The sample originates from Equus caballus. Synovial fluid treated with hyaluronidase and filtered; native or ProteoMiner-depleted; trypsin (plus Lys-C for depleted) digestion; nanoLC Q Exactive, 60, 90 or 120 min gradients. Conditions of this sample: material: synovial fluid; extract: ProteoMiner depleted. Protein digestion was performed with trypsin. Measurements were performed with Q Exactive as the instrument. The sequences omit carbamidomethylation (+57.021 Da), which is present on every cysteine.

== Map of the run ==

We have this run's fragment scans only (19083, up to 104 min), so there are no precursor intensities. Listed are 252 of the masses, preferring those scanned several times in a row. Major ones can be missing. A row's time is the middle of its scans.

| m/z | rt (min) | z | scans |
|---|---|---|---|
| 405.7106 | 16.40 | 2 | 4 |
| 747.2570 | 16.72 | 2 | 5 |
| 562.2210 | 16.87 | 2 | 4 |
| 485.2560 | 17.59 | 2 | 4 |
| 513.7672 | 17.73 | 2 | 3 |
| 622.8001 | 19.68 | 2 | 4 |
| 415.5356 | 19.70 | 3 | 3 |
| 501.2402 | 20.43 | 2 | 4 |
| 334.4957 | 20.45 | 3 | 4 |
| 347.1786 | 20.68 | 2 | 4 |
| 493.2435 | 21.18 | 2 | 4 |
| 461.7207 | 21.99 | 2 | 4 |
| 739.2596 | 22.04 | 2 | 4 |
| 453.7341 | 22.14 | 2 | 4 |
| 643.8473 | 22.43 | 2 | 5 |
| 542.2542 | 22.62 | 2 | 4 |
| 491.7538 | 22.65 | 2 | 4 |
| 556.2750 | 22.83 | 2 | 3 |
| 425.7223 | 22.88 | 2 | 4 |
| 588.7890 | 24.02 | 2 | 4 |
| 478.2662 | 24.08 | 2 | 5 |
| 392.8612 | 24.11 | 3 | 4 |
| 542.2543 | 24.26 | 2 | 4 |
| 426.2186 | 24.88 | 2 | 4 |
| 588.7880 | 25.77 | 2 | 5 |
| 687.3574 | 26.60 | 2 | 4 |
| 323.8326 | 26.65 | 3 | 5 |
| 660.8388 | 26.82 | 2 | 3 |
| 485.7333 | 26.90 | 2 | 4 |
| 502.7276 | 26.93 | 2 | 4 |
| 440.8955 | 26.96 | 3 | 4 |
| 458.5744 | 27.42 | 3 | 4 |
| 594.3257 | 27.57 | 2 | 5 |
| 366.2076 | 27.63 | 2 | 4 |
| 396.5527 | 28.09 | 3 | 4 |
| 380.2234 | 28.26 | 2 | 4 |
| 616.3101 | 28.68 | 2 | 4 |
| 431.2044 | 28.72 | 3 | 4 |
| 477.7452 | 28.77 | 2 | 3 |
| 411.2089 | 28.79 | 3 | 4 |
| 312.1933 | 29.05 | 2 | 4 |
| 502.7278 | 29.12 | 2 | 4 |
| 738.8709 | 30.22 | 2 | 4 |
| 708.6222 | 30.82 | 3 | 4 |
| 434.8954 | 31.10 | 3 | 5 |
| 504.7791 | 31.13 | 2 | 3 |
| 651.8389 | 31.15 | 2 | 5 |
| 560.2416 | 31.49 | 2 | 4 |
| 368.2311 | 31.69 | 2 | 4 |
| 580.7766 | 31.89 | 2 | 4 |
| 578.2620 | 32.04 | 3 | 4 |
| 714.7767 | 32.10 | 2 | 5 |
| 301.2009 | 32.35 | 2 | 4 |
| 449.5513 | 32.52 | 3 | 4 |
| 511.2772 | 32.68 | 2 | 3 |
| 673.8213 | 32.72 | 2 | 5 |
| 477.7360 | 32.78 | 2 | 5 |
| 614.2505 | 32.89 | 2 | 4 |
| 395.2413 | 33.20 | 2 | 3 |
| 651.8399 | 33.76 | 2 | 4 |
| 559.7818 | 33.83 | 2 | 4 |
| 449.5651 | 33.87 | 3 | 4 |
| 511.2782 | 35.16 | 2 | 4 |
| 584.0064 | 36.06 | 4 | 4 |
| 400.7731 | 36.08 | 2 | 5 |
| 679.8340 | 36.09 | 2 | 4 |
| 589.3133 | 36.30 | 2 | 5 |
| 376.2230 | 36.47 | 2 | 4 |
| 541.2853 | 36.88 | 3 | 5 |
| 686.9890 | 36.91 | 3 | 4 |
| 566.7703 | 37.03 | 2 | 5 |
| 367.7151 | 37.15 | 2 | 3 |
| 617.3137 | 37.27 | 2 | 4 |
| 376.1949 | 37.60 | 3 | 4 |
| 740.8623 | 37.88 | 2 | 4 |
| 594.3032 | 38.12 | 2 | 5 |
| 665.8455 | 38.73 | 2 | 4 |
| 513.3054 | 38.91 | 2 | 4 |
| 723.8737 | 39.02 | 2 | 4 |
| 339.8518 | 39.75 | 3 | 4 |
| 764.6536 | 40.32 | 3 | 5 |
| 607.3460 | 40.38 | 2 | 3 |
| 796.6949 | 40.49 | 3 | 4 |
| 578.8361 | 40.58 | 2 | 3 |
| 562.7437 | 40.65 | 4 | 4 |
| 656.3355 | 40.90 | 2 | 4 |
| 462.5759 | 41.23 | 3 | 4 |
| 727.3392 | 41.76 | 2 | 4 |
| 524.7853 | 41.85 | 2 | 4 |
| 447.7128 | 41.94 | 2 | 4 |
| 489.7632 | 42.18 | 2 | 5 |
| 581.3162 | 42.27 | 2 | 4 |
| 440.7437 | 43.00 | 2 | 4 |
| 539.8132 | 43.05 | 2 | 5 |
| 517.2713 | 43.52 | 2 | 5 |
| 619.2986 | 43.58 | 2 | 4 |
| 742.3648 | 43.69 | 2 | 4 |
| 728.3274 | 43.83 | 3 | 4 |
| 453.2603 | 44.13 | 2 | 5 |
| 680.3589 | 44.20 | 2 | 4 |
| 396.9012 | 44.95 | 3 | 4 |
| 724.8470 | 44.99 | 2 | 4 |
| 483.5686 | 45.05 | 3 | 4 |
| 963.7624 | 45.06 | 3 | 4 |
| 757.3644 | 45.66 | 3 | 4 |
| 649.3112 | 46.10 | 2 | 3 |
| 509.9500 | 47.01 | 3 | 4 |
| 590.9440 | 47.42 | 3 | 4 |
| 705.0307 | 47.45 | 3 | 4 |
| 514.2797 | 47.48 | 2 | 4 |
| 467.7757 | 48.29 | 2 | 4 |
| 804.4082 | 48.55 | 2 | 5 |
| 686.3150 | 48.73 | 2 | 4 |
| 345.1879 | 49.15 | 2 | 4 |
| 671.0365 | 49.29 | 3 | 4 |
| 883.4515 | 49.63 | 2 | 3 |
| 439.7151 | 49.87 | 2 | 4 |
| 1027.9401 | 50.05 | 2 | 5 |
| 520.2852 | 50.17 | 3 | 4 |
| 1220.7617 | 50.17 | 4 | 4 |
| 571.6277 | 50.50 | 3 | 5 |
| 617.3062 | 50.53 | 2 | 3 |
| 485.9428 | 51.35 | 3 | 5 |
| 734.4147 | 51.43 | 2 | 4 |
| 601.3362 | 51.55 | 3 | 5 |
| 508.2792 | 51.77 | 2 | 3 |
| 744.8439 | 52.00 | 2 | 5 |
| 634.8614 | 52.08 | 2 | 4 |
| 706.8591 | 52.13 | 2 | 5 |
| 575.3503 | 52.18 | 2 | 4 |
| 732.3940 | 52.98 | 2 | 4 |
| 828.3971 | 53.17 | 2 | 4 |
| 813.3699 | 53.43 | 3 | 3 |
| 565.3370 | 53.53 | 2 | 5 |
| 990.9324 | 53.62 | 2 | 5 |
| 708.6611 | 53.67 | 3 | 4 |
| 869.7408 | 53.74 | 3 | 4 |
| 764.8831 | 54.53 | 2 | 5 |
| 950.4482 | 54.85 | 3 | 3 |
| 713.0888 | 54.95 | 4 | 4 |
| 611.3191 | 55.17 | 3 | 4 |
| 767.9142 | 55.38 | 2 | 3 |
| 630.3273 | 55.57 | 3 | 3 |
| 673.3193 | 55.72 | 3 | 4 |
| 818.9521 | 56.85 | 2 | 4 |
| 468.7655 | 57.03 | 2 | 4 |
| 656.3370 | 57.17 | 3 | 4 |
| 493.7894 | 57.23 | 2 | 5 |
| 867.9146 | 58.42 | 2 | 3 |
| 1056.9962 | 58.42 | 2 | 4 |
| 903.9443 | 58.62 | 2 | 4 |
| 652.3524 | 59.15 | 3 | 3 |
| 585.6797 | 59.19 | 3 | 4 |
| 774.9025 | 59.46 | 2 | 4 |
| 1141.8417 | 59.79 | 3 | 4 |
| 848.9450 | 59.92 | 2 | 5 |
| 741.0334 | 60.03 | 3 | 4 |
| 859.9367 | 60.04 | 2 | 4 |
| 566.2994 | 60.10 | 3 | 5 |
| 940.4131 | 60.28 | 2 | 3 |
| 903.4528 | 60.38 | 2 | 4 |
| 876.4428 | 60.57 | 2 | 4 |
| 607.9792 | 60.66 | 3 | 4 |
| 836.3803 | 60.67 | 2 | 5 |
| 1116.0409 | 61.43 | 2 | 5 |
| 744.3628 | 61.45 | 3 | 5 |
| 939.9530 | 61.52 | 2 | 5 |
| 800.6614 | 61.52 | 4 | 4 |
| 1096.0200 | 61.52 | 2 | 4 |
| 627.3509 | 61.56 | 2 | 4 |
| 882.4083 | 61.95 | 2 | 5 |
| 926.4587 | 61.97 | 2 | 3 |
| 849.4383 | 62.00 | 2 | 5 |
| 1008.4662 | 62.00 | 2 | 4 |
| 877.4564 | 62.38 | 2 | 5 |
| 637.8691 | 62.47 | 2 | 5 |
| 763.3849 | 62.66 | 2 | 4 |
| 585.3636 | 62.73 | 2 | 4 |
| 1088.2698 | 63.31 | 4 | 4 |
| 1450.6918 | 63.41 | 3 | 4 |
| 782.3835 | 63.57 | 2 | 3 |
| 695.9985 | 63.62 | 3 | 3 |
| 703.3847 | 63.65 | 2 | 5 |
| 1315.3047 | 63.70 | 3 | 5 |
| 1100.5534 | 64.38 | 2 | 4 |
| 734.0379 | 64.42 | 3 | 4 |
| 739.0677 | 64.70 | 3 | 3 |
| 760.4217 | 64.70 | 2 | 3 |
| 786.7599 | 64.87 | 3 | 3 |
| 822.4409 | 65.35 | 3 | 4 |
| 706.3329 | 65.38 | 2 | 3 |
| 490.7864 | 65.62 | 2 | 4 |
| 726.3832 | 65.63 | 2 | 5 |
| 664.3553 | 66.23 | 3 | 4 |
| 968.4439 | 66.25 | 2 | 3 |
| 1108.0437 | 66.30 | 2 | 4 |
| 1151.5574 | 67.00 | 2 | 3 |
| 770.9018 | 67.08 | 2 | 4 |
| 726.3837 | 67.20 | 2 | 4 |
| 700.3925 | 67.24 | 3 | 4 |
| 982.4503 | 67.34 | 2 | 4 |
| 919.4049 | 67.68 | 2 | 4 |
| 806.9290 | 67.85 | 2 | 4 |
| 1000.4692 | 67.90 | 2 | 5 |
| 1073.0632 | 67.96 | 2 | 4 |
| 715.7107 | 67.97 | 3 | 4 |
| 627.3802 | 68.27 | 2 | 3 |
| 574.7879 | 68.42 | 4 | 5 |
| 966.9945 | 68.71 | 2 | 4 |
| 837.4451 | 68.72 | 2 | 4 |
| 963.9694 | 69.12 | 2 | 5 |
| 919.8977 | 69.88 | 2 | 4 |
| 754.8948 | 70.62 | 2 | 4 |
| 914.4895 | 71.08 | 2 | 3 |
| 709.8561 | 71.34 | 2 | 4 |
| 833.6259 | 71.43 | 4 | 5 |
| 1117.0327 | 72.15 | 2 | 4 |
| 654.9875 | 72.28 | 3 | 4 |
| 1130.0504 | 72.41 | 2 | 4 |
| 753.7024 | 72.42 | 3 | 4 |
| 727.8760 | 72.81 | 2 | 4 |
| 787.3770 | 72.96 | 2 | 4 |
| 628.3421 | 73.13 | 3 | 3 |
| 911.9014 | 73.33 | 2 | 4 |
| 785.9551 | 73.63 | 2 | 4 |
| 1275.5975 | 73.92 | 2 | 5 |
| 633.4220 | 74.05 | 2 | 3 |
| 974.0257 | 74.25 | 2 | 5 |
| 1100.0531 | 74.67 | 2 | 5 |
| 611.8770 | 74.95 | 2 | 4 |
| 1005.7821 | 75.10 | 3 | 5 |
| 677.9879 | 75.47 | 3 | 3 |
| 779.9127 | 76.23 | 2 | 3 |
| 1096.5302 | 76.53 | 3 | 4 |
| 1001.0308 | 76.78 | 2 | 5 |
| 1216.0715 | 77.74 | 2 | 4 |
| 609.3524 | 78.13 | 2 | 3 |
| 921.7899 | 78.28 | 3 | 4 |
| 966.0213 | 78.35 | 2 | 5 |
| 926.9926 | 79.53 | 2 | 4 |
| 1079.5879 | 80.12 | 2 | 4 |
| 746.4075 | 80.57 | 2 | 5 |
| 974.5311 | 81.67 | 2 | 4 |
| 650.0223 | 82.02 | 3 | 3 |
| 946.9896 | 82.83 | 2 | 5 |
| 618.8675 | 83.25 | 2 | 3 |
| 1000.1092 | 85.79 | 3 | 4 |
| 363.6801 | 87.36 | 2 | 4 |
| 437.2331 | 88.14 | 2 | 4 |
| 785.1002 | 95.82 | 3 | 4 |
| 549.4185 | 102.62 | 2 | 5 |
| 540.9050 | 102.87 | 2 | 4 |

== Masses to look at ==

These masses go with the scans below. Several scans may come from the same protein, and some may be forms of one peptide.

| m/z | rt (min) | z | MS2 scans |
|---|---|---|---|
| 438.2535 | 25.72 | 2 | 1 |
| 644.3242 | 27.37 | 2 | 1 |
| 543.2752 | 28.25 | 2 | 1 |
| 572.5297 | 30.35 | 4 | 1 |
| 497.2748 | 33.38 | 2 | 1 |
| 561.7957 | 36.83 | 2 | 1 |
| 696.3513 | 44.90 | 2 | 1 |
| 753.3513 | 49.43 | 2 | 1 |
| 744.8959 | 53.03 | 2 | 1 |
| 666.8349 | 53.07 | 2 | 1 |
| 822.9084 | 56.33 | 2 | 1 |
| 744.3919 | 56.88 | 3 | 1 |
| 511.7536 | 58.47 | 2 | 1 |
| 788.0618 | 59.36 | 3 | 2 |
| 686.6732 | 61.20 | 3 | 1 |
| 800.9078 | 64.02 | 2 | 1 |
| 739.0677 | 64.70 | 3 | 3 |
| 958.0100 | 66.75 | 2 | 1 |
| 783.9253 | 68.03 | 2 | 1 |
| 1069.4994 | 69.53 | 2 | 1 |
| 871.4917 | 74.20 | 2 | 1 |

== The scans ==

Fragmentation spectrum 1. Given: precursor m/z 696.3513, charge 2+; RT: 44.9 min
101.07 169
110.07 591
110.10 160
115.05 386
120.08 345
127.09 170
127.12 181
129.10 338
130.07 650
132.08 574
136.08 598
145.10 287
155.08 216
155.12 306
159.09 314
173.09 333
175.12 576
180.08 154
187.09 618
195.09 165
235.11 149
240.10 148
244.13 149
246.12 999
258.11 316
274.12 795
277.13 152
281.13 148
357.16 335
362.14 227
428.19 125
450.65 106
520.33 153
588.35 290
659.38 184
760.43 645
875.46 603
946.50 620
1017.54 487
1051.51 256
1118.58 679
Matched peaks:
175.12	y1 +R
588.35	y5
659.38	y6 +A
760.43	y7 +T
875.46	y8 +D
946.50	y9 +A
1017.54	y10 +A
1118.58	y11 +T
274.12	b2 +SW
357.16	b3-18
428.19	b4-18
246.12	a2
145.10	int(TA-28)
155.08	int(TA-18)
173.09	int(TA)
244.13	int(TAA)
258.11	int(AAD)
101.07	Imm-Q
159.09	Imm-W
Possible peptides:
1. SWTAADTAAQITR - 0.99

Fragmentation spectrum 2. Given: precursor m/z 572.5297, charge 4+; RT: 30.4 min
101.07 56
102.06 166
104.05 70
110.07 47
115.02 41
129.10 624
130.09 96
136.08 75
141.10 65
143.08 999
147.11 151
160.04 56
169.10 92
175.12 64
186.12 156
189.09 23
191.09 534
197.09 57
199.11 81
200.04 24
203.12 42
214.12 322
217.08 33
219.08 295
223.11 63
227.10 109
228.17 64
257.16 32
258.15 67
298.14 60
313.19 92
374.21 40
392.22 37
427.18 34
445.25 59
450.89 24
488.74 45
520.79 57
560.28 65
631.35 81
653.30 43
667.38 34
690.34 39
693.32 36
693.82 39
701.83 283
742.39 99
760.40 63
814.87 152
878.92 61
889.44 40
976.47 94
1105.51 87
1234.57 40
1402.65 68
Matched peaks:
147.11	y1 +K
631.35	y5
760.40	y6 +E
889.44	y7 +E
976.47	y8 +S
488.74	y8^2+
1105.51	y9 +E
1234.57	y10 +E
653.30	y11^2+ +A
1402.65	y12 +P
701.83	y12^2+
814.87	y14^2+ +PE
878.92	y15^2+ +K
690.34	y18^3+ +VNV
219.08	b2 +SM
129.10	y1-18
130.09	y1-17
257.16	y2-18
258.15	y2-17
742.39	y6-18
693.32	y12-17^2+
191.09	a2
298.14	int(EPA)
313.19	int(VNV)
427.18	int(EPAE)
101.07	Imm-Q
102.06	Imm-E
104.05	Imm-M
693.82	y12-17^2+ 13C
Possible peptides:
1. SMVNVKPEPAEESEEAREQK - 0.99

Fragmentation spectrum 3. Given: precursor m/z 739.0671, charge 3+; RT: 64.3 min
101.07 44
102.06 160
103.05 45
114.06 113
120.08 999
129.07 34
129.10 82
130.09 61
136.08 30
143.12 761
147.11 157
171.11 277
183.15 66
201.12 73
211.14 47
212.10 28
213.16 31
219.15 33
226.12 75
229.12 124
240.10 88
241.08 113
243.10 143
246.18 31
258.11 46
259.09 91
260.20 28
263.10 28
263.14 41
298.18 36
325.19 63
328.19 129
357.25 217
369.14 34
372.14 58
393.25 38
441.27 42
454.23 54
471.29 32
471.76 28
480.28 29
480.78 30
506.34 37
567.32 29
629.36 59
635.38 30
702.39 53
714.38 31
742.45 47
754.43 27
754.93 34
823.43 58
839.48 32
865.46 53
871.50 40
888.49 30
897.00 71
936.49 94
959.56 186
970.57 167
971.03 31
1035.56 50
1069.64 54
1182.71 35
Matched peaks: no ion series assigned
Possible peptides: unknown

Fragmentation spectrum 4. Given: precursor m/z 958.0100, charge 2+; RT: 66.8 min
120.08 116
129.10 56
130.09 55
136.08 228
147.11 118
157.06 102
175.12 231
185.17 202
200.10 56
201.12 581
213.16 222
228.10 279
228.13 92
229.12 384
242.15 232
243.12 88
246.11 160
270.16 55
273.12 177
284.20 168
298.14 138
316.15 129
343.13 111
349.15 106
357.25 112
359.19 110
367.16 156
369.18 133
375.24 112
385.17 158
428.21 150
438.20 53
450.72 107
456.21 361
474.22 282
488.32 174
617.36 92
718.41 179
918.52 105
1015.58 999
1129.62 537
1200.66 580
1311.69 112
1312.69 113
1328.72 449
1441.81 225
Matched peaks:
175.12	y1 +R
375.24	y3 +SL
488.32	y4 +L
617.36	y5 +E
718.41	y6 +T
918.52	y8 +SL
1015.58	y9 +P
1129.62	y10 +N
1200.66	y11 +A
1328.72	y12 +Q
1441.81	y13 +L
229.12	b2 +DI
316.15	b3 +S
474.22	b5 +SA
1311.69	y12-17
298.14	b3-18
385.17	b4-18
456.21	b5-18
201.12	a2
200.10	int(QA)
228.10	int(SSA-18)
242.15	int(LQ)
246.11	int(SSA)
359.19	int(ISSA)
1312.69	y12-17 13C
Possible peptides:
1. DISSALQANPSLTELSLR - 0.99

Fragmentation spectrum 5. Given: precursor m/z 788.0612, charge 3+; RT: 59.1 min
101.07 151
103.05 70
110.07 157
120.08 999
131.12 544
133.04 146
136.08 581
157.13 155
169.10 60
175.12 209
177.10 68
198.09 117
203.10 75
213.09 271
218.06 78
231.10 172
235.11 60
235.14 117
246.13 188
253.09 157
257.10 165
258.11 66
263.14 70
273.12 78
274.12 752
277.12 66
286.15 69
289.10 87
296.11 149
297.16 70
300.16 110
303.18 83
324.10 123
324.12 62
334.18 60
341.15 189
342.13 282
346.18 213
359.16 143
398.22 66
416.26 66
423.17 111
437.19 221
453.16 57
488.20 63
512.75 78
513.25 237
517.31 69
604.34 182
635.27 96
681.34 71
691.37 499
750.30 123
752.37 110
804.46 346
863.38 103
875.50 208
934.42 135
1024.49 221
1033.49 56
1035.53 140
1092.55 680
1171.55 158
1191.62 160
Matched peaks:
175.12	y1 +R
303.18	y2 +Q
416.26	y3 +I
517.31	y4 +T
604.34	y5 +S
691.37	y6 +S
804.46	y7 +L
875.50	y8 +A
1035.53	y9 +C
1092.55	y10 +G
1191.62	y11 +V
398.22	b3 +FLH
513.25	b4 +D
681.34	b6 +PA
752.37	b7 +A
1024.49	b10 +SQG
512.75	b10^2+
1171.55	b11 +F
286.15	y2-17
169.10	int(PA)
213.09	int(DP)
218.06	int(GC)
253.09	int(HD)
273.12	int(SQG)
289.10	int(GCA)
101.07	Imm-Q
110.07	Imm-H
120.08	Imm-F
133.04	Imm-C(cam)
Possible peptides:
1. FLHDPAASQGFVGCALSSTIQR - 0.99

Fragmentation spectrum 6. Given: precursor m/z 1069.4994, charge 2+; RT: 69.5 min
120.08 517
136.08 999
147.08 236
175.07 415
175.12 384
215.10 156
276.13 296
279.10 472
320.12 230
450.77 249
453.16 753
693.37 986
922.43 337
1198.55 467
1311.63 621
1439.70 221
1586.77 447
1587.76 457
Matched peaks:
175.12	y1 +R
693.37	y6
922.43	y8 +ND
1198.55	y10 +EF
1311.63	y11 +L
1439.70	y12 +Q
1586.77	y13 +F
175.07	b2 +SS
453.16	b4 +YD
320.12	b3-18
147.08	a2
215.10	int(DV)
276.13	int(FQ)
279.10	int(YD)
120.08	Imm-F
136.08	Imm-Y
Possible peptides:
1. SSYDVFQLEFNDGAYNIR - 0.99

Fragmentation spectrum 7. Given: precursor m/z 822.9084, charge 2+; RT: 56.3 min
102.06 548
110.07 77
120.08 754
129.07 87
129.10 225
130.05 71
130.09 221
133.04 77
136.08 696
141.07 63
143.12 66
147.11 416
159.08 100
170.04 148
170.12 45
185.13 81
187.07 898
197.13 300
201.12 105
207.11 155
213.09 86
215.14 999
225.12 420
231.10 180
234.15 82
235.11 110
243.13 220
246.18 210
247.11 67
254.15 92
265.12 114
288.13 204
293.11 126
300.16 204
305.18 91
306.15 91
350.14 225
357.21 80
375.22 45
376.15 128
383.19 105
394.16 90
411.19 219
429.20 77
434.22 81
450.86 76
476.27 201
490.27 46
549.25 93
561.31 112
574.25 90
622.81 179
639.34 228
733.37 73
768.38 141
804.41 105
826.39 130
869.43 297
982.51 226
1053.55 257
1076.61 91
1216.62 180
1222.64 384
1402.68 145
Matched peaks:
147.11	y1 +K
246.18	y2 +V
375.22	y3 +E
476.27	y4 +T
639.34	y5 +Y
768.38	y6 +E
869.43	y7 +T
982.51	y8 +L
1053.55	y9 +A
1216.62	y10 +Y
1402.68	y12 +GE
243.13	b2 +EL
300.16	b3 +G
429.20	b4 +E
129.10	y1-18
130.09	y1-17
357.21	y3-18
225.12	b2-18
411.19	b4-18
574.25	b5-18
102.06	a1
215.14	a2
159.08	int(GE-28)
185.13	int(AL)
187.07	int(GE)
207.11	int(YA-28)
213.09	int(TE-18)
231.10	int(TE)
235.11	int(YA)
247.11	int(YT-18)
265.12	int(YT)
293.11	int(EY)
350.14	int(GEY)
376.15	int(TEY-18)
394.16	int(TEY)
136.08	Imm-Y
Possible peptides:
1. ELGEYALTEYTEVK - 0.99

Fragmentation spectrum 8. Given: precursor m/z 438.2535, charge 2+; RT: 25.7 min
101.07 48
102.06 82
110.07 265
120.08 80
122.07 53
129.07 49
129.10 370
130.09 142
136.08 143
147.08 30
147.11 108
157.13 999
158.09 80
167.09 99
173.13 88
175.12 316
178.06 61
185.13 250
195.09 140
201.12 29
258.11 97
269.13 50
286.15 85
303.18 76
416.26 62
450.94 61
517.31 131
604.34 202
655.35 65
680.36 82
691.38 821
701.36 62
Against scan 5, this peptide measures about 1486.67 Da lighter. Shared peaks include scan 5's y1, y2, y3, y4, y5 and y6.
Matched peaks:
175.12	y1 +R
303.18	y2 +Q
416.26	y3 +I
517.31	y4 +T
604.34	y5 +S
691.38	y6 +S
185.13	b2 +AL
158.09	y1-17
286.15	y2-17
157.13	a2
173.13	int(LS-28)
201.12	int(LS)
101.07	Imm-Q
Possible peptides:
1. ALSSTIQR - 0.99

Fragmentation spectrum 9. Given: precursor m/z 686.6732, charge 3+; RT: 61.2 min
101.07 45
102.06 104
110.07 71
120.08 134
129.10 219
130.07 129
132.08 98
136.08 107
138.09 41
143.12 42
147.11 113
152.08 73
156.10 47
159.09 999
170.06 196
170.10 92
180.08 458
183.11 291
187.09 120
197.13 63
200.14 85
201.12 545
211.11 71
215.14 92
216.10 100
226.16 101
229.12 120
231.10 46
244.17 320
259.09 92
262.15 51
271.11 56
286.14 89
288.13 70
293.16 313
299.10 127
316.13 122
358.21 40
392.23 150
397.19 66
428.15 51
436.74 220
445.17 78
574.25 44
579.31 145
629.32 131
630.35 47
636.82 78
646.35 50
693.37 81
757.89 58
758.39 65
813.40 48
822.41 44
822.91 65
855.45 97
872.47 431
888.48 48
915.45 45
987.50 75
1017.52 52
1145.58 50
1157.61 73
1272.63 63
Matched peaks:
147.11	y1 +K
244.17	y2 +P
358.21	y3 +N
872.47	y7
436.74	y7^2+
987.50	y8 +D
1157.61	y10 +GL
579.31	y10^2+
1272.63	y11 +D
636.82	y11^2+
693.37	y12^2+ +L
757.89	y13^2+ +E
822.41	y14^2+ +E
915.45	y15^2+ +W
229.12	b2 +EV
129.10	y1-18
226.16	y2-18
758.39	y6-17
855.45	y7-17
813.40	y14-18^2+
211.11	b2-18
397.19	b3-18
102.06	a1
201.12	a2
231.10	int(EE-28)
259.09	int(EE)
286.14	int(LDG)
288.13	int(WE-28)
316.13	int(WE)
445.17	int(WEE)
629.32	int(PNRFN)
120.08	Imm-F
159.09	Imm-W
822.91	y14^2+ 13C
Possible peptides:
1. EVWEELDGLDPNRFNPK - 0.99

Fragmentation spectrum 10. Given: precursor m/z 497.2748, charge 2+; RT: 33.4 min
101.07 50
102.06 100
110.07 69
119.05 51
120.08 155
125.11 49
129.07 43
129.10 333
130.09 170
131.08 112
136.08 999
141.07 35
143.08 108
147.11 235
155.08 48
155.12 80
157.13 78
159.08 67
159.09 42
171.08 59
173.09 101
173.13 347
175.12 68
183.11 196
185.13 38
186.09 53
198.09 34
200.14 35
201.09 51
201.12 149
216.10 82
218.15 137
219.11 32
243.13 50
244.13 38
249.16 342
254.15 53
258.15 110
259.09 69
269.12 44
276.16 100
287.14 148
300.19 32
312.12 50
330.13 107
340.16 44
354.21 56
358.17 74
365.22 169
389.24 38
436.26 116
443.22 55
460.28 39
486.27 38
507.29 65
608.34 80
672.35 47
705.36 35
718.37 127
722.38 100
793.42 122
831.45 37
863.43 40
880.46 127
Matched peaks:
147.11	y1 +K
218.15	y2 +A
365.22	y3 +F
436.26	y4 +A
507.29	y5 +A
254.15	y5^2+
608.34	y6 +T
722.38	y7 +N
793.42	y8 +A
880.46	y9 +S
201.12	b2 +LS
129.10	y1-18
130.09	y1-17
200.14	y2-18
705.36	y7-17
863.43	y9-17
183.11	b2-18
173.13	a2
244.13	int(TAA)
269.12	int(ANT-18)
287.14	int(ANT)
358.17	int(ANTA)
120.08	Imm-F
Possible peptides:
1. LSANTAAFAK - 0.99

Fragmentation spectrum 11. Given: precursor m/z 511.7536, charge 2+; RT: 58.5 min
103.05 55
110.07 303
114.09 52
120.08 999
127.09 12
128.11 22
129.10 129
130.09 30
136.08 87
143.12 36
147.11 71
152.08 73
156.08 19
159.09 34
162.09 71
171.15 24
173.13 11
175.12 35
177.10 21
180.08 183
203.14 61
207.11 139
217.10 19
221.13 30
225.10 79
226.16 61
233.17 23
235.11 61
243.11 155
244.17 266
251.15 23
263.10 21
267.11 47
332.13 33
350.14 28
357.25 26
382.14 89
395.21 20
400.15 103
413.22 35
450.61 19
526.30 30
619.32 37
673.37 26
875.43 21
Matched peaks:
243.11	y2 +HS
413.22	y4 +GL
207.11	y4^2+
526.30	y5 +L
673.37	y6 +F
875.43	y8 +SD
235.11	b2 +FS
350.14	b3 +D
225.10	y2-18
395.21	y4-18
217.10	b2-18
332.13	b3-18
251.15	int(LH)
263.10	int(DF)
110.07	Imm-H
120.08	Imm-F
Possible peptides:
1. FSDFLGLHS - 0.99

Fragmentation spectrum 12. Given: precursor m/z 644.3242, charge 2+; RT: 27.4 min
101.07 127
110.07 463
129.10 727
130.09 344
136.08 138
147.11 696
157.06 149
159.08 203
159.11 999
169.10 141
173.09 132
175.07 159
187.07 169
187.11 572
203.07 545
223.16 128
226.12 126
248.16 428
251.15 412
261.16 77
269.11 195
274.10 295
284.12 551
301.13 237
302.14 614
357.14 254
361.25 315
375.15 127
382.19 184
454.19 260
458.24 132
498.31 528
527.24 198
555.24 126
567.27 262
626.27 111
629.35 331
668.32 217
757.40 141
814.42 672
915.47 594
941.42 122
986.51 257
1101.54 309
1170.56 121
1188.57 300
Matched peaks:
147.11	y1 +K
248.16	y2 +T
361.25	y3 +L
498.31	y4 +H
629.35	y5 +M
757.40	y6 +Q
814.42	y7 +G
915.47	y8 +T
458.24	y8^2+
986.51	y9 +A
1101.54	y10 +D
1188.57	y11 +S
187.11	b2 +VS
302.14	b3 +D
129.10	y1-18
130.09	y1-17
1170.56	y11-18
169.10	b2-18
284.12	b3-18
159.11	a2
159.08	int(TG)
173.09	int(AT)
175.07	int(SD-28)
187.07	int(DA)
203.07	int(SD)
223.16	int(HL-28)
251.15	int(HL)
269.11	int(MH)
274.10	int(SDA)
375.15	int(SDAT)
382.19	int(MHL)
454.19	int(GQMH)
101.07	Imm-Q
110.07	Imm-H
Possible peptides:
1. VSDATGQMHLTK - 0.99

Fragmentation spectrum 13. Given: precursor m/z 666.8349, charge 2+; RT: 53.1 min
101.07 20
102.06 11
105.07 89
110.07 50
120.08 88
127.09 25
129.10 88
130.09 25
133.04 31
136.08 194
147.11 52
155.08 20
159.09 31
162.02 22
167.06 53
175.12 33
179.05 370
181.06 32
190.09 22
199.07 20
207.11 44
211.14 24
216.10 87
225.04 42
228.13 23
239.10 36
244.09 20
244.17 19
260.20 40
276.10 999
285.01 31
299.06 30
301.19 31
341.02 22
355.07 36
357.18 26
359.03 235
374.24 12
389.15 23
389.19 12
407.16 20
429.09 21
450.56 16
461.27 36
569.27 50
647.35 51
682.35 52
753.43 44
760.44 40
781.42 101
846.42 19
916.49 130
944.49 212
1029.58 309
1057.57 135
Matched peaks:
179.05	y1 +C
276.10	y2 +P
389.19	y3 +L
155.08	b2 +GP
569.27	b5 +REE
682.35	b6 +I
781.42	b7 +V
944.49	b8 +Y
1057.57	b9 +L
127.09	a2
753.43	a7
916.49	a8
1029.58	a9
211.14	int(LP)
102.06	Imm-E
133.04	Imm-C(cam)
136.08	Imm-Y
Possible peptides:
1. GPREEIVYLPC - 0.99

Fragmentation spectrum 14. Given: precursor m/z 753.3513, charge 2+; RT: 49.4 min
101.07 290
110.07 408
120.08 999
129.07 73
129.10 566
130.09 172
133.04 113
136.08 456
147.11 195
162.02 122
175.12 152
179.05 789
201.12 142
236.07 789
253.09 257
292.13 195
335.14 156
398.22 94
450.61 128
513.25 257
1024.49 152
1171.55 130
Against scan 5, this peptide measures about 856.47 Da lighter. Shared peaks include that scan's b3, b4, b10 and b11. Shifted by that mass: scan 5's y9 to 179.05 (y1 here), y10 to 236.07 (y2 here), y11 to 335.14 (y3 here).
Matched peaks:
179.05	y1 +C
236.07	y2 +G
335.14	y3 +V
398.22	b3 +FLH
513.25	b4 +D
1024.49	b10
1171.55	b11 +F
253.09	int(HD)
101.07	Imm-Q
110.07	Imm-H
120.08	Imm-F
133.04	Imm-C(cam)
Possible peptides:
1. FLHDPAASQGFVGC - 0.90

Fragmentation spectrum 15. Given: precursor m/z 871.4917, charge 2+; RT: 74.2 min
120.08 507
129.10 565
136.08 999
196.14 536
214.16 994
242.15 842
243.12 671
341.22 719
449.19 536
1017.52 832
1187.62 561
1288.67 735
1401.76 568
Matched peaks:
449.19	y3 +NCR
1017.52	y8
1187.62	y10 +GI
1288.67	y11 +T
1401.76	y12 +L
242.15	b2 +QI
341.22	b3 +V
214.16	a2
Possible peptides:
1. QIVLTGILEQVVNCR - 0.90

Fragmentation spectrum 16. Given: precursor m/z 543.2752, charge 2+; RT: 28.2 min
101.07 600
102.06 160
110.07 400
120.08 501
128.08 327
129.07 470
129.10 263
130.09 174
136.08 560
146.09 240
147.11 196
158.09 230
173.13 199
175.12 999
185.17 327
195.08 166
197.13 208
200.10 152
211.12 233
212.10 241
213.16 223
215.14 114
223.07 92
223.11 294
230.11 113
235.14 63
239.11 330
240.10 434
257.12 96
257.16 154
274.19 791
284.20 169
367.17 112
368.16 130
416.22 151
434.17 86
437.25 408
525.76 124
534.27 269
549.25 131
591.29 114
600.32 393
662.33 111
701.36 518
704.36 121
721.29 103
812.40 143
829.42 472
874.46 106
Matched peaks:
175.12	y1 +R
274.19	y2 +V
437.25	y3 +Y
600.32	y4 +Y
701.36	y5 +T
829.42	y6 +Q
257.12	b2 +QQ
158.09	y1-17
257.16	y2-17
812.40	y6-17
239.11	b2-18
240.10	b2-17
367.17	b3-18
368.16	b3-17
101.07	a1
534.27	p-18^2+
212.10	int(QT-18)
230.11	int(QT)
136.08	Imm-Y
Possible peptides:
1. QQQTYYVR - 0.99

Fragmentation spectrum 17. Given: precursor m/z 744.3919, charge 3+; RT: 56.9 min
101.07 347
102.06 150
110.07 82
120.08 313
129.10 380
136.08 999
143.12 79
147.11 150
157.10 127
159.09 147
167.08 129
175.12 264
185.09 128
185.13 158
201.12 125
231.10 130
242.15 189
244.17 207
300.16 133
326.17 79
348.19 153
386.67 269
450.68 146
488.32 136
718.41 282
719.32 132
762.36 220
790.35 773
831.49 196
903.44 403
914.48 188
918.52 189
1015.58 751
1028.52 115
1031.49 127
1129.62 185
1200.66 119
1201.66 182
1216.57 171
Compared with scan 4, this peptide measures about 316.15 Da heavier. The peaks in common include that scan's y1, y4, y6, y8, y9, y10 and y11. Moved by the same mass: scan 4's b5 to 790.35 (b7 here).
Matched peaks:
175.12	y1 +R
488.32	y4 +LSL
718.41	y6 +TE
831.49	y7 +L
918.52	y8 +S
1015.58	y9 +P
1129.62	y10 +N
1200.66	y11 +A
719.32	b6
790.35	b7 +A
903.44	b8 +L
1031.49	b9 +Q
1216.57	b11 +AN
386.67	b7-18^2+
762.36	a7
157.10	int(PS-28)
167.08	int(PS-18)
185.09	int(PS)
185.13	int(AL)
201.12	int(IS)
231.10	int(TE)
242.15	int(LQ)
101.07	Imm-Q
102.06	Imm-E
Possible peptides:
1. CRDISSALQANPSLTELSLR - 0.99

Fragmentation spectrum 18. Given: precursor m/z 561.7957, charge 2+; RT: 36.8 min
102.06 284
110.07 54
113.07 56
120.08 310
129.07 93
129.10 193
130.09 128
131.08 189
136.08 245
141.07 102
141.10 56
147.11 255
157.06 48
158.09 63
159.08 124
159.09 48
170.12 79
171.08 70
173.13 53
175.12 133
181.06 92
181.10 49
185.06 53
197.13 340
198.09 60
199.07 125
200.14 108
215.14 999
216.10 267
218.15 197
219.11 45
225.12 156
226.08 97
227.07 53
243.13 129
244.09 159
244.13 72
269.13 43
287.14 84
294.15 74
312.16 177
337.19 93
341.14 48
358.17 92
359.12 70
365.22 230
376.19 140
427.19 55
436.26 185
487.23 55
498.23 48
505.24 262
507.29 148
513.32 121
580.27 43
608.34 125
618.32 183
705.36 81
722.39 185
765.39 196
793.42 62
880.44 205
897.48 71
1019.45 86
Against scan 10, the neutral mass is about 129.04 Da heavier. The peaks in common include that scan's y1, y2, y3, y4, y5, y6, y7 and y8.
Matched peaks:
147.11	y1 +K
218.15	y2 +A
365.22	y3 +F
436.26	y4 +A
507.29	y5 +A
608.34	y6 +T
722.39	y7 +N
793.42	y8 +A
243.13	b2 +EL
129.10	y1-18
130.09	y1-17
200.14	y2-18
705.36	y7-17
225.12	b2-18
312.16	b3-18
102.06	a1
215.14	a2
131.08	int(SA-28)
141.07	int(SA-18)
159.08	int(SA)
198.09	int(NT-18)
216.10	int(NT)
219.11	int(AF)
244.13	int(TAA)
269.13	int(ANT-18)
287.14	int(ANT)
358.17	int(ANTA)
120.08	Imm-F
Possible peptides:
1. ELSANTAAFAK - 0.99

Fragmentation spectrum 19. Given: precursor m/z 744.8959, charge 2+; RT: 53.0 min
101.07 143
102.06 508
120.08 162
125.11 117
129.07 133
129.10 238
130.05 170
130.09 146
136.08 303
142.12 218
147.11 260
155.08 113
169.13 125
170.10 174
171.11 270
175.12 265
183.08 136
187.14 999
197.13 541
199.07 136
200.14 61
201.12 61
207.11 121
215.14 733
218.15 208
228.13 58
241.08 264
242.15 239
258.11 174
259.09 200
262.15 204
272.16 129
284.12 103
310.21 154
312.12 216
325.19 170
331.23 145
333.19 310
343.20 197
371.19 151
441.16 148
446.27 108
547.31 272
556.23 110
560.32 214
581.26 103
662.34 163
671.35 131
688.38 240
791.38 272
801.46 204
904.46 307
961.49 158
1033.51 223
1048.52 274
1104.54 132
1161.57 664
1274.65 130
Matched peaks:
147.11	y1 +K
218.15	y2 +A
331.23	y3 +I
547.31	y5 +SE
662.34	y6 +D
791.38	y7 +E
904.46	y8 +L
1033.51	y9 +E
1104.54	y10 +A
1161.57	y11 +G
1274.65	y12 +I
215.14	b2 +LT
129.10	y1-18
130.09	y1-17
200.14	y2-18
201.12	y2-17
197.13	b2-18
310.21	b3-18
187.14	a2
101.07	int(GA-28)
129.07	int(GA)
171.11	int(IG)
242.15	int(IGA)
258.11	int(GAE)
272.16	int(TIG)
343.20	int(TIGA)
371.19	int(IGAE)
102.06	Imm-E
Possible peptides:
1. LTIGAELEDSEIAK - 0.99

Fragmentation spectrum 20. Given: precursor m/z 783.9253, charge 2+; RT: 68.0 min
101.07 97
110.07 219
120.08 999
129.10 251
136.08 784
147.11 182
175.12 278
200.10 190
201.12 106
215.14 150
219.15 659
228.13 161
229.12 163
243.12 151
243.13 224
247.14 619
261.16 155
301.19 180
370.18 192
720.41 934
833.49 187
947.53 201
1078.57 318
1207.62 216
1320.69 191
Matched peaks:
175.12	y1 +R
720.41	y6
833.49	y7 +I
947.53	y8 +N
1078.57	y9 +M
1207.62	y10 +E
1320.69	y11 +L
247.14	b2 +VF
219.15	a2
215.14	int(LE-28)
228.13	int(NI)
243.13	int(LE)
261.16	int(FL)
120.08	Imm-F
136.08	Imm-Y
Possible peptides:
1. VFLEMNIPYSVVR - 0.99

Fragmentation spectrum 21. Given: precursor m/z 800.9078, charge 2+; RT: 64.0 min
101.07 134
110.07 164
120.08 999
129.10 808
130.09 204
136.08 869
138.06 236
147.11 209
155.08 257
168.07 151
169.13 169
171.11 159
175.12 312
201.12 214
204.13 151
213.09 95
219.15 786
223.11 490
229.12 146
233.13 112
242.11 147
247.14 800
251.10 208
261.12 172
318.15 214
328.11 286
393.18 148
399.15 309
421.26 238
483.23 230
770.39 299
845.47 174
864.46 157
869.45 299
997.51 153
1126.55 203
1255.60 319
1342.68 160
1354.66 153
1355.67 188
Matched peaks:
175.12	y1 +R
421.26	y3 +FV
770.39	y6 +YAD
869.45	y7 +V
997.51	y8 +Q
1126.55	y9 +E
1255.60	y10 +E
1354.66	y11 +V
247.14	b2 +VF
219.15	a2
201.12	int(VE-28)
229.12	int(VE)
101.07	Imm-Q
120.08	Imm-F
136.08	Imm-Y
1355.67	y11 13C
Possible peptides:
1. VFVEEQVYADFVR - 0.99

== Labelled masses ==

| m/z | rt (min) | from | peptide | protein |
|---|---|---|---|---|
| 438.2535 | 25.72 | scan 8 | ALSSTIQR | SELENBP1 |
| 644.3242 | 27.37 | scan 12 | VSDATGQMHLTK | CAPG |
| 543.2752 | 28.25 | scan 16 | QQQTYYVR | PLIN3 |
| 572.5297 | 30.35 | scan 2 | SMVNVKPEPAEESEEAREQK | CDC37 |
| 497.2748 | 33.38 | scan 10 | LSANTAAFAK | SNX2 |
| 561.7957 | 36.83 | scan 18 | ELSANTAAFAK | SNX2 |
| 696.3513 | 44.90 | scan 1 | SWTAADTAAQITR | a variant or close relative of Ig-like domain-containing protein (A0A3Q2HJE2) |
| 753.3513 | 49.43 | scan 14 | FLHDPAASQGFVGC | SELENBP1 |
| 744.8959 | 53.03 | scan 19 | LTIGAELEDSEIAK | S100A6 |
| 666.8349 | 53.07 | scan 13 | GPREEIVYLPC | SELENBP1 |
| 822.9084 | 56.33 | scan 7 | ELGEYALTEYTEVK | ALDH1A3 |
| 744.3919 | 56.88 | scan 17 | CRDISSALQANPSLTELSLR | RNH1 |
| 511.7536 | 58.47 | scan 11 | FSDFLGLHS | SNX2 |
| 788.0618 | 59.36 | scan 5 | FLHDPAASQGFVGCALSSTIQR | SELENBP1 |
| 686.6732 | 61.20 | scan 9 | EVWEELDGLDPNRFNPK | NUCB1 |
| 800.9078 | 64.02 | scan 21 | VFVEEQVYADFVR | ALDH1A3 |
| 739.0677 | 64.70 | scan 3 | unknown | - |
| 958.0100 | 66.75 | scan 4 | DISSALQANPSLTELSLR | RNH1 |
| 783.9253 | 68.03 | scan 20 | VFLEMNIPYSVVR | Complement C5 (A0A9L0RMF3) |
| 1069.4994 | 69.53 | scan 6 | SSYDVFQLEFNDGAYNIR | FSCN1 |
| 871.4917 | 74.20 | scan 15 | QIVLTGILEQVVNCR | VPS35 |

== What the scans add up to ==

- Scans 4 and 17: 2 peptides of Ribonuclease inhibitor (RNH1, A0A3Q2GW51). These scans cover residues 267-286 of its 683 residues.
- Scans 5, 8, 13 and 14: 4 peptides of Methanethiol oxidase (SELENBP1, F7CI32). These scans cover residues 136-146 and 370-391 of its 632 residues.
- Scans 7 and 21: 2 peptides of Retinaldehyde dehydrogenase 3 (ALDH1A3, A0A9L0SS01). These scans cover residues 393-405 and 561-574 of its 585 residues.
- Scans 10, 11 and 18: 3 peptides of Sorting nexin-2 (SNX2, A0A9L0TKA0). These scans cover residues 183-191 and 335-345 of its 525 residues.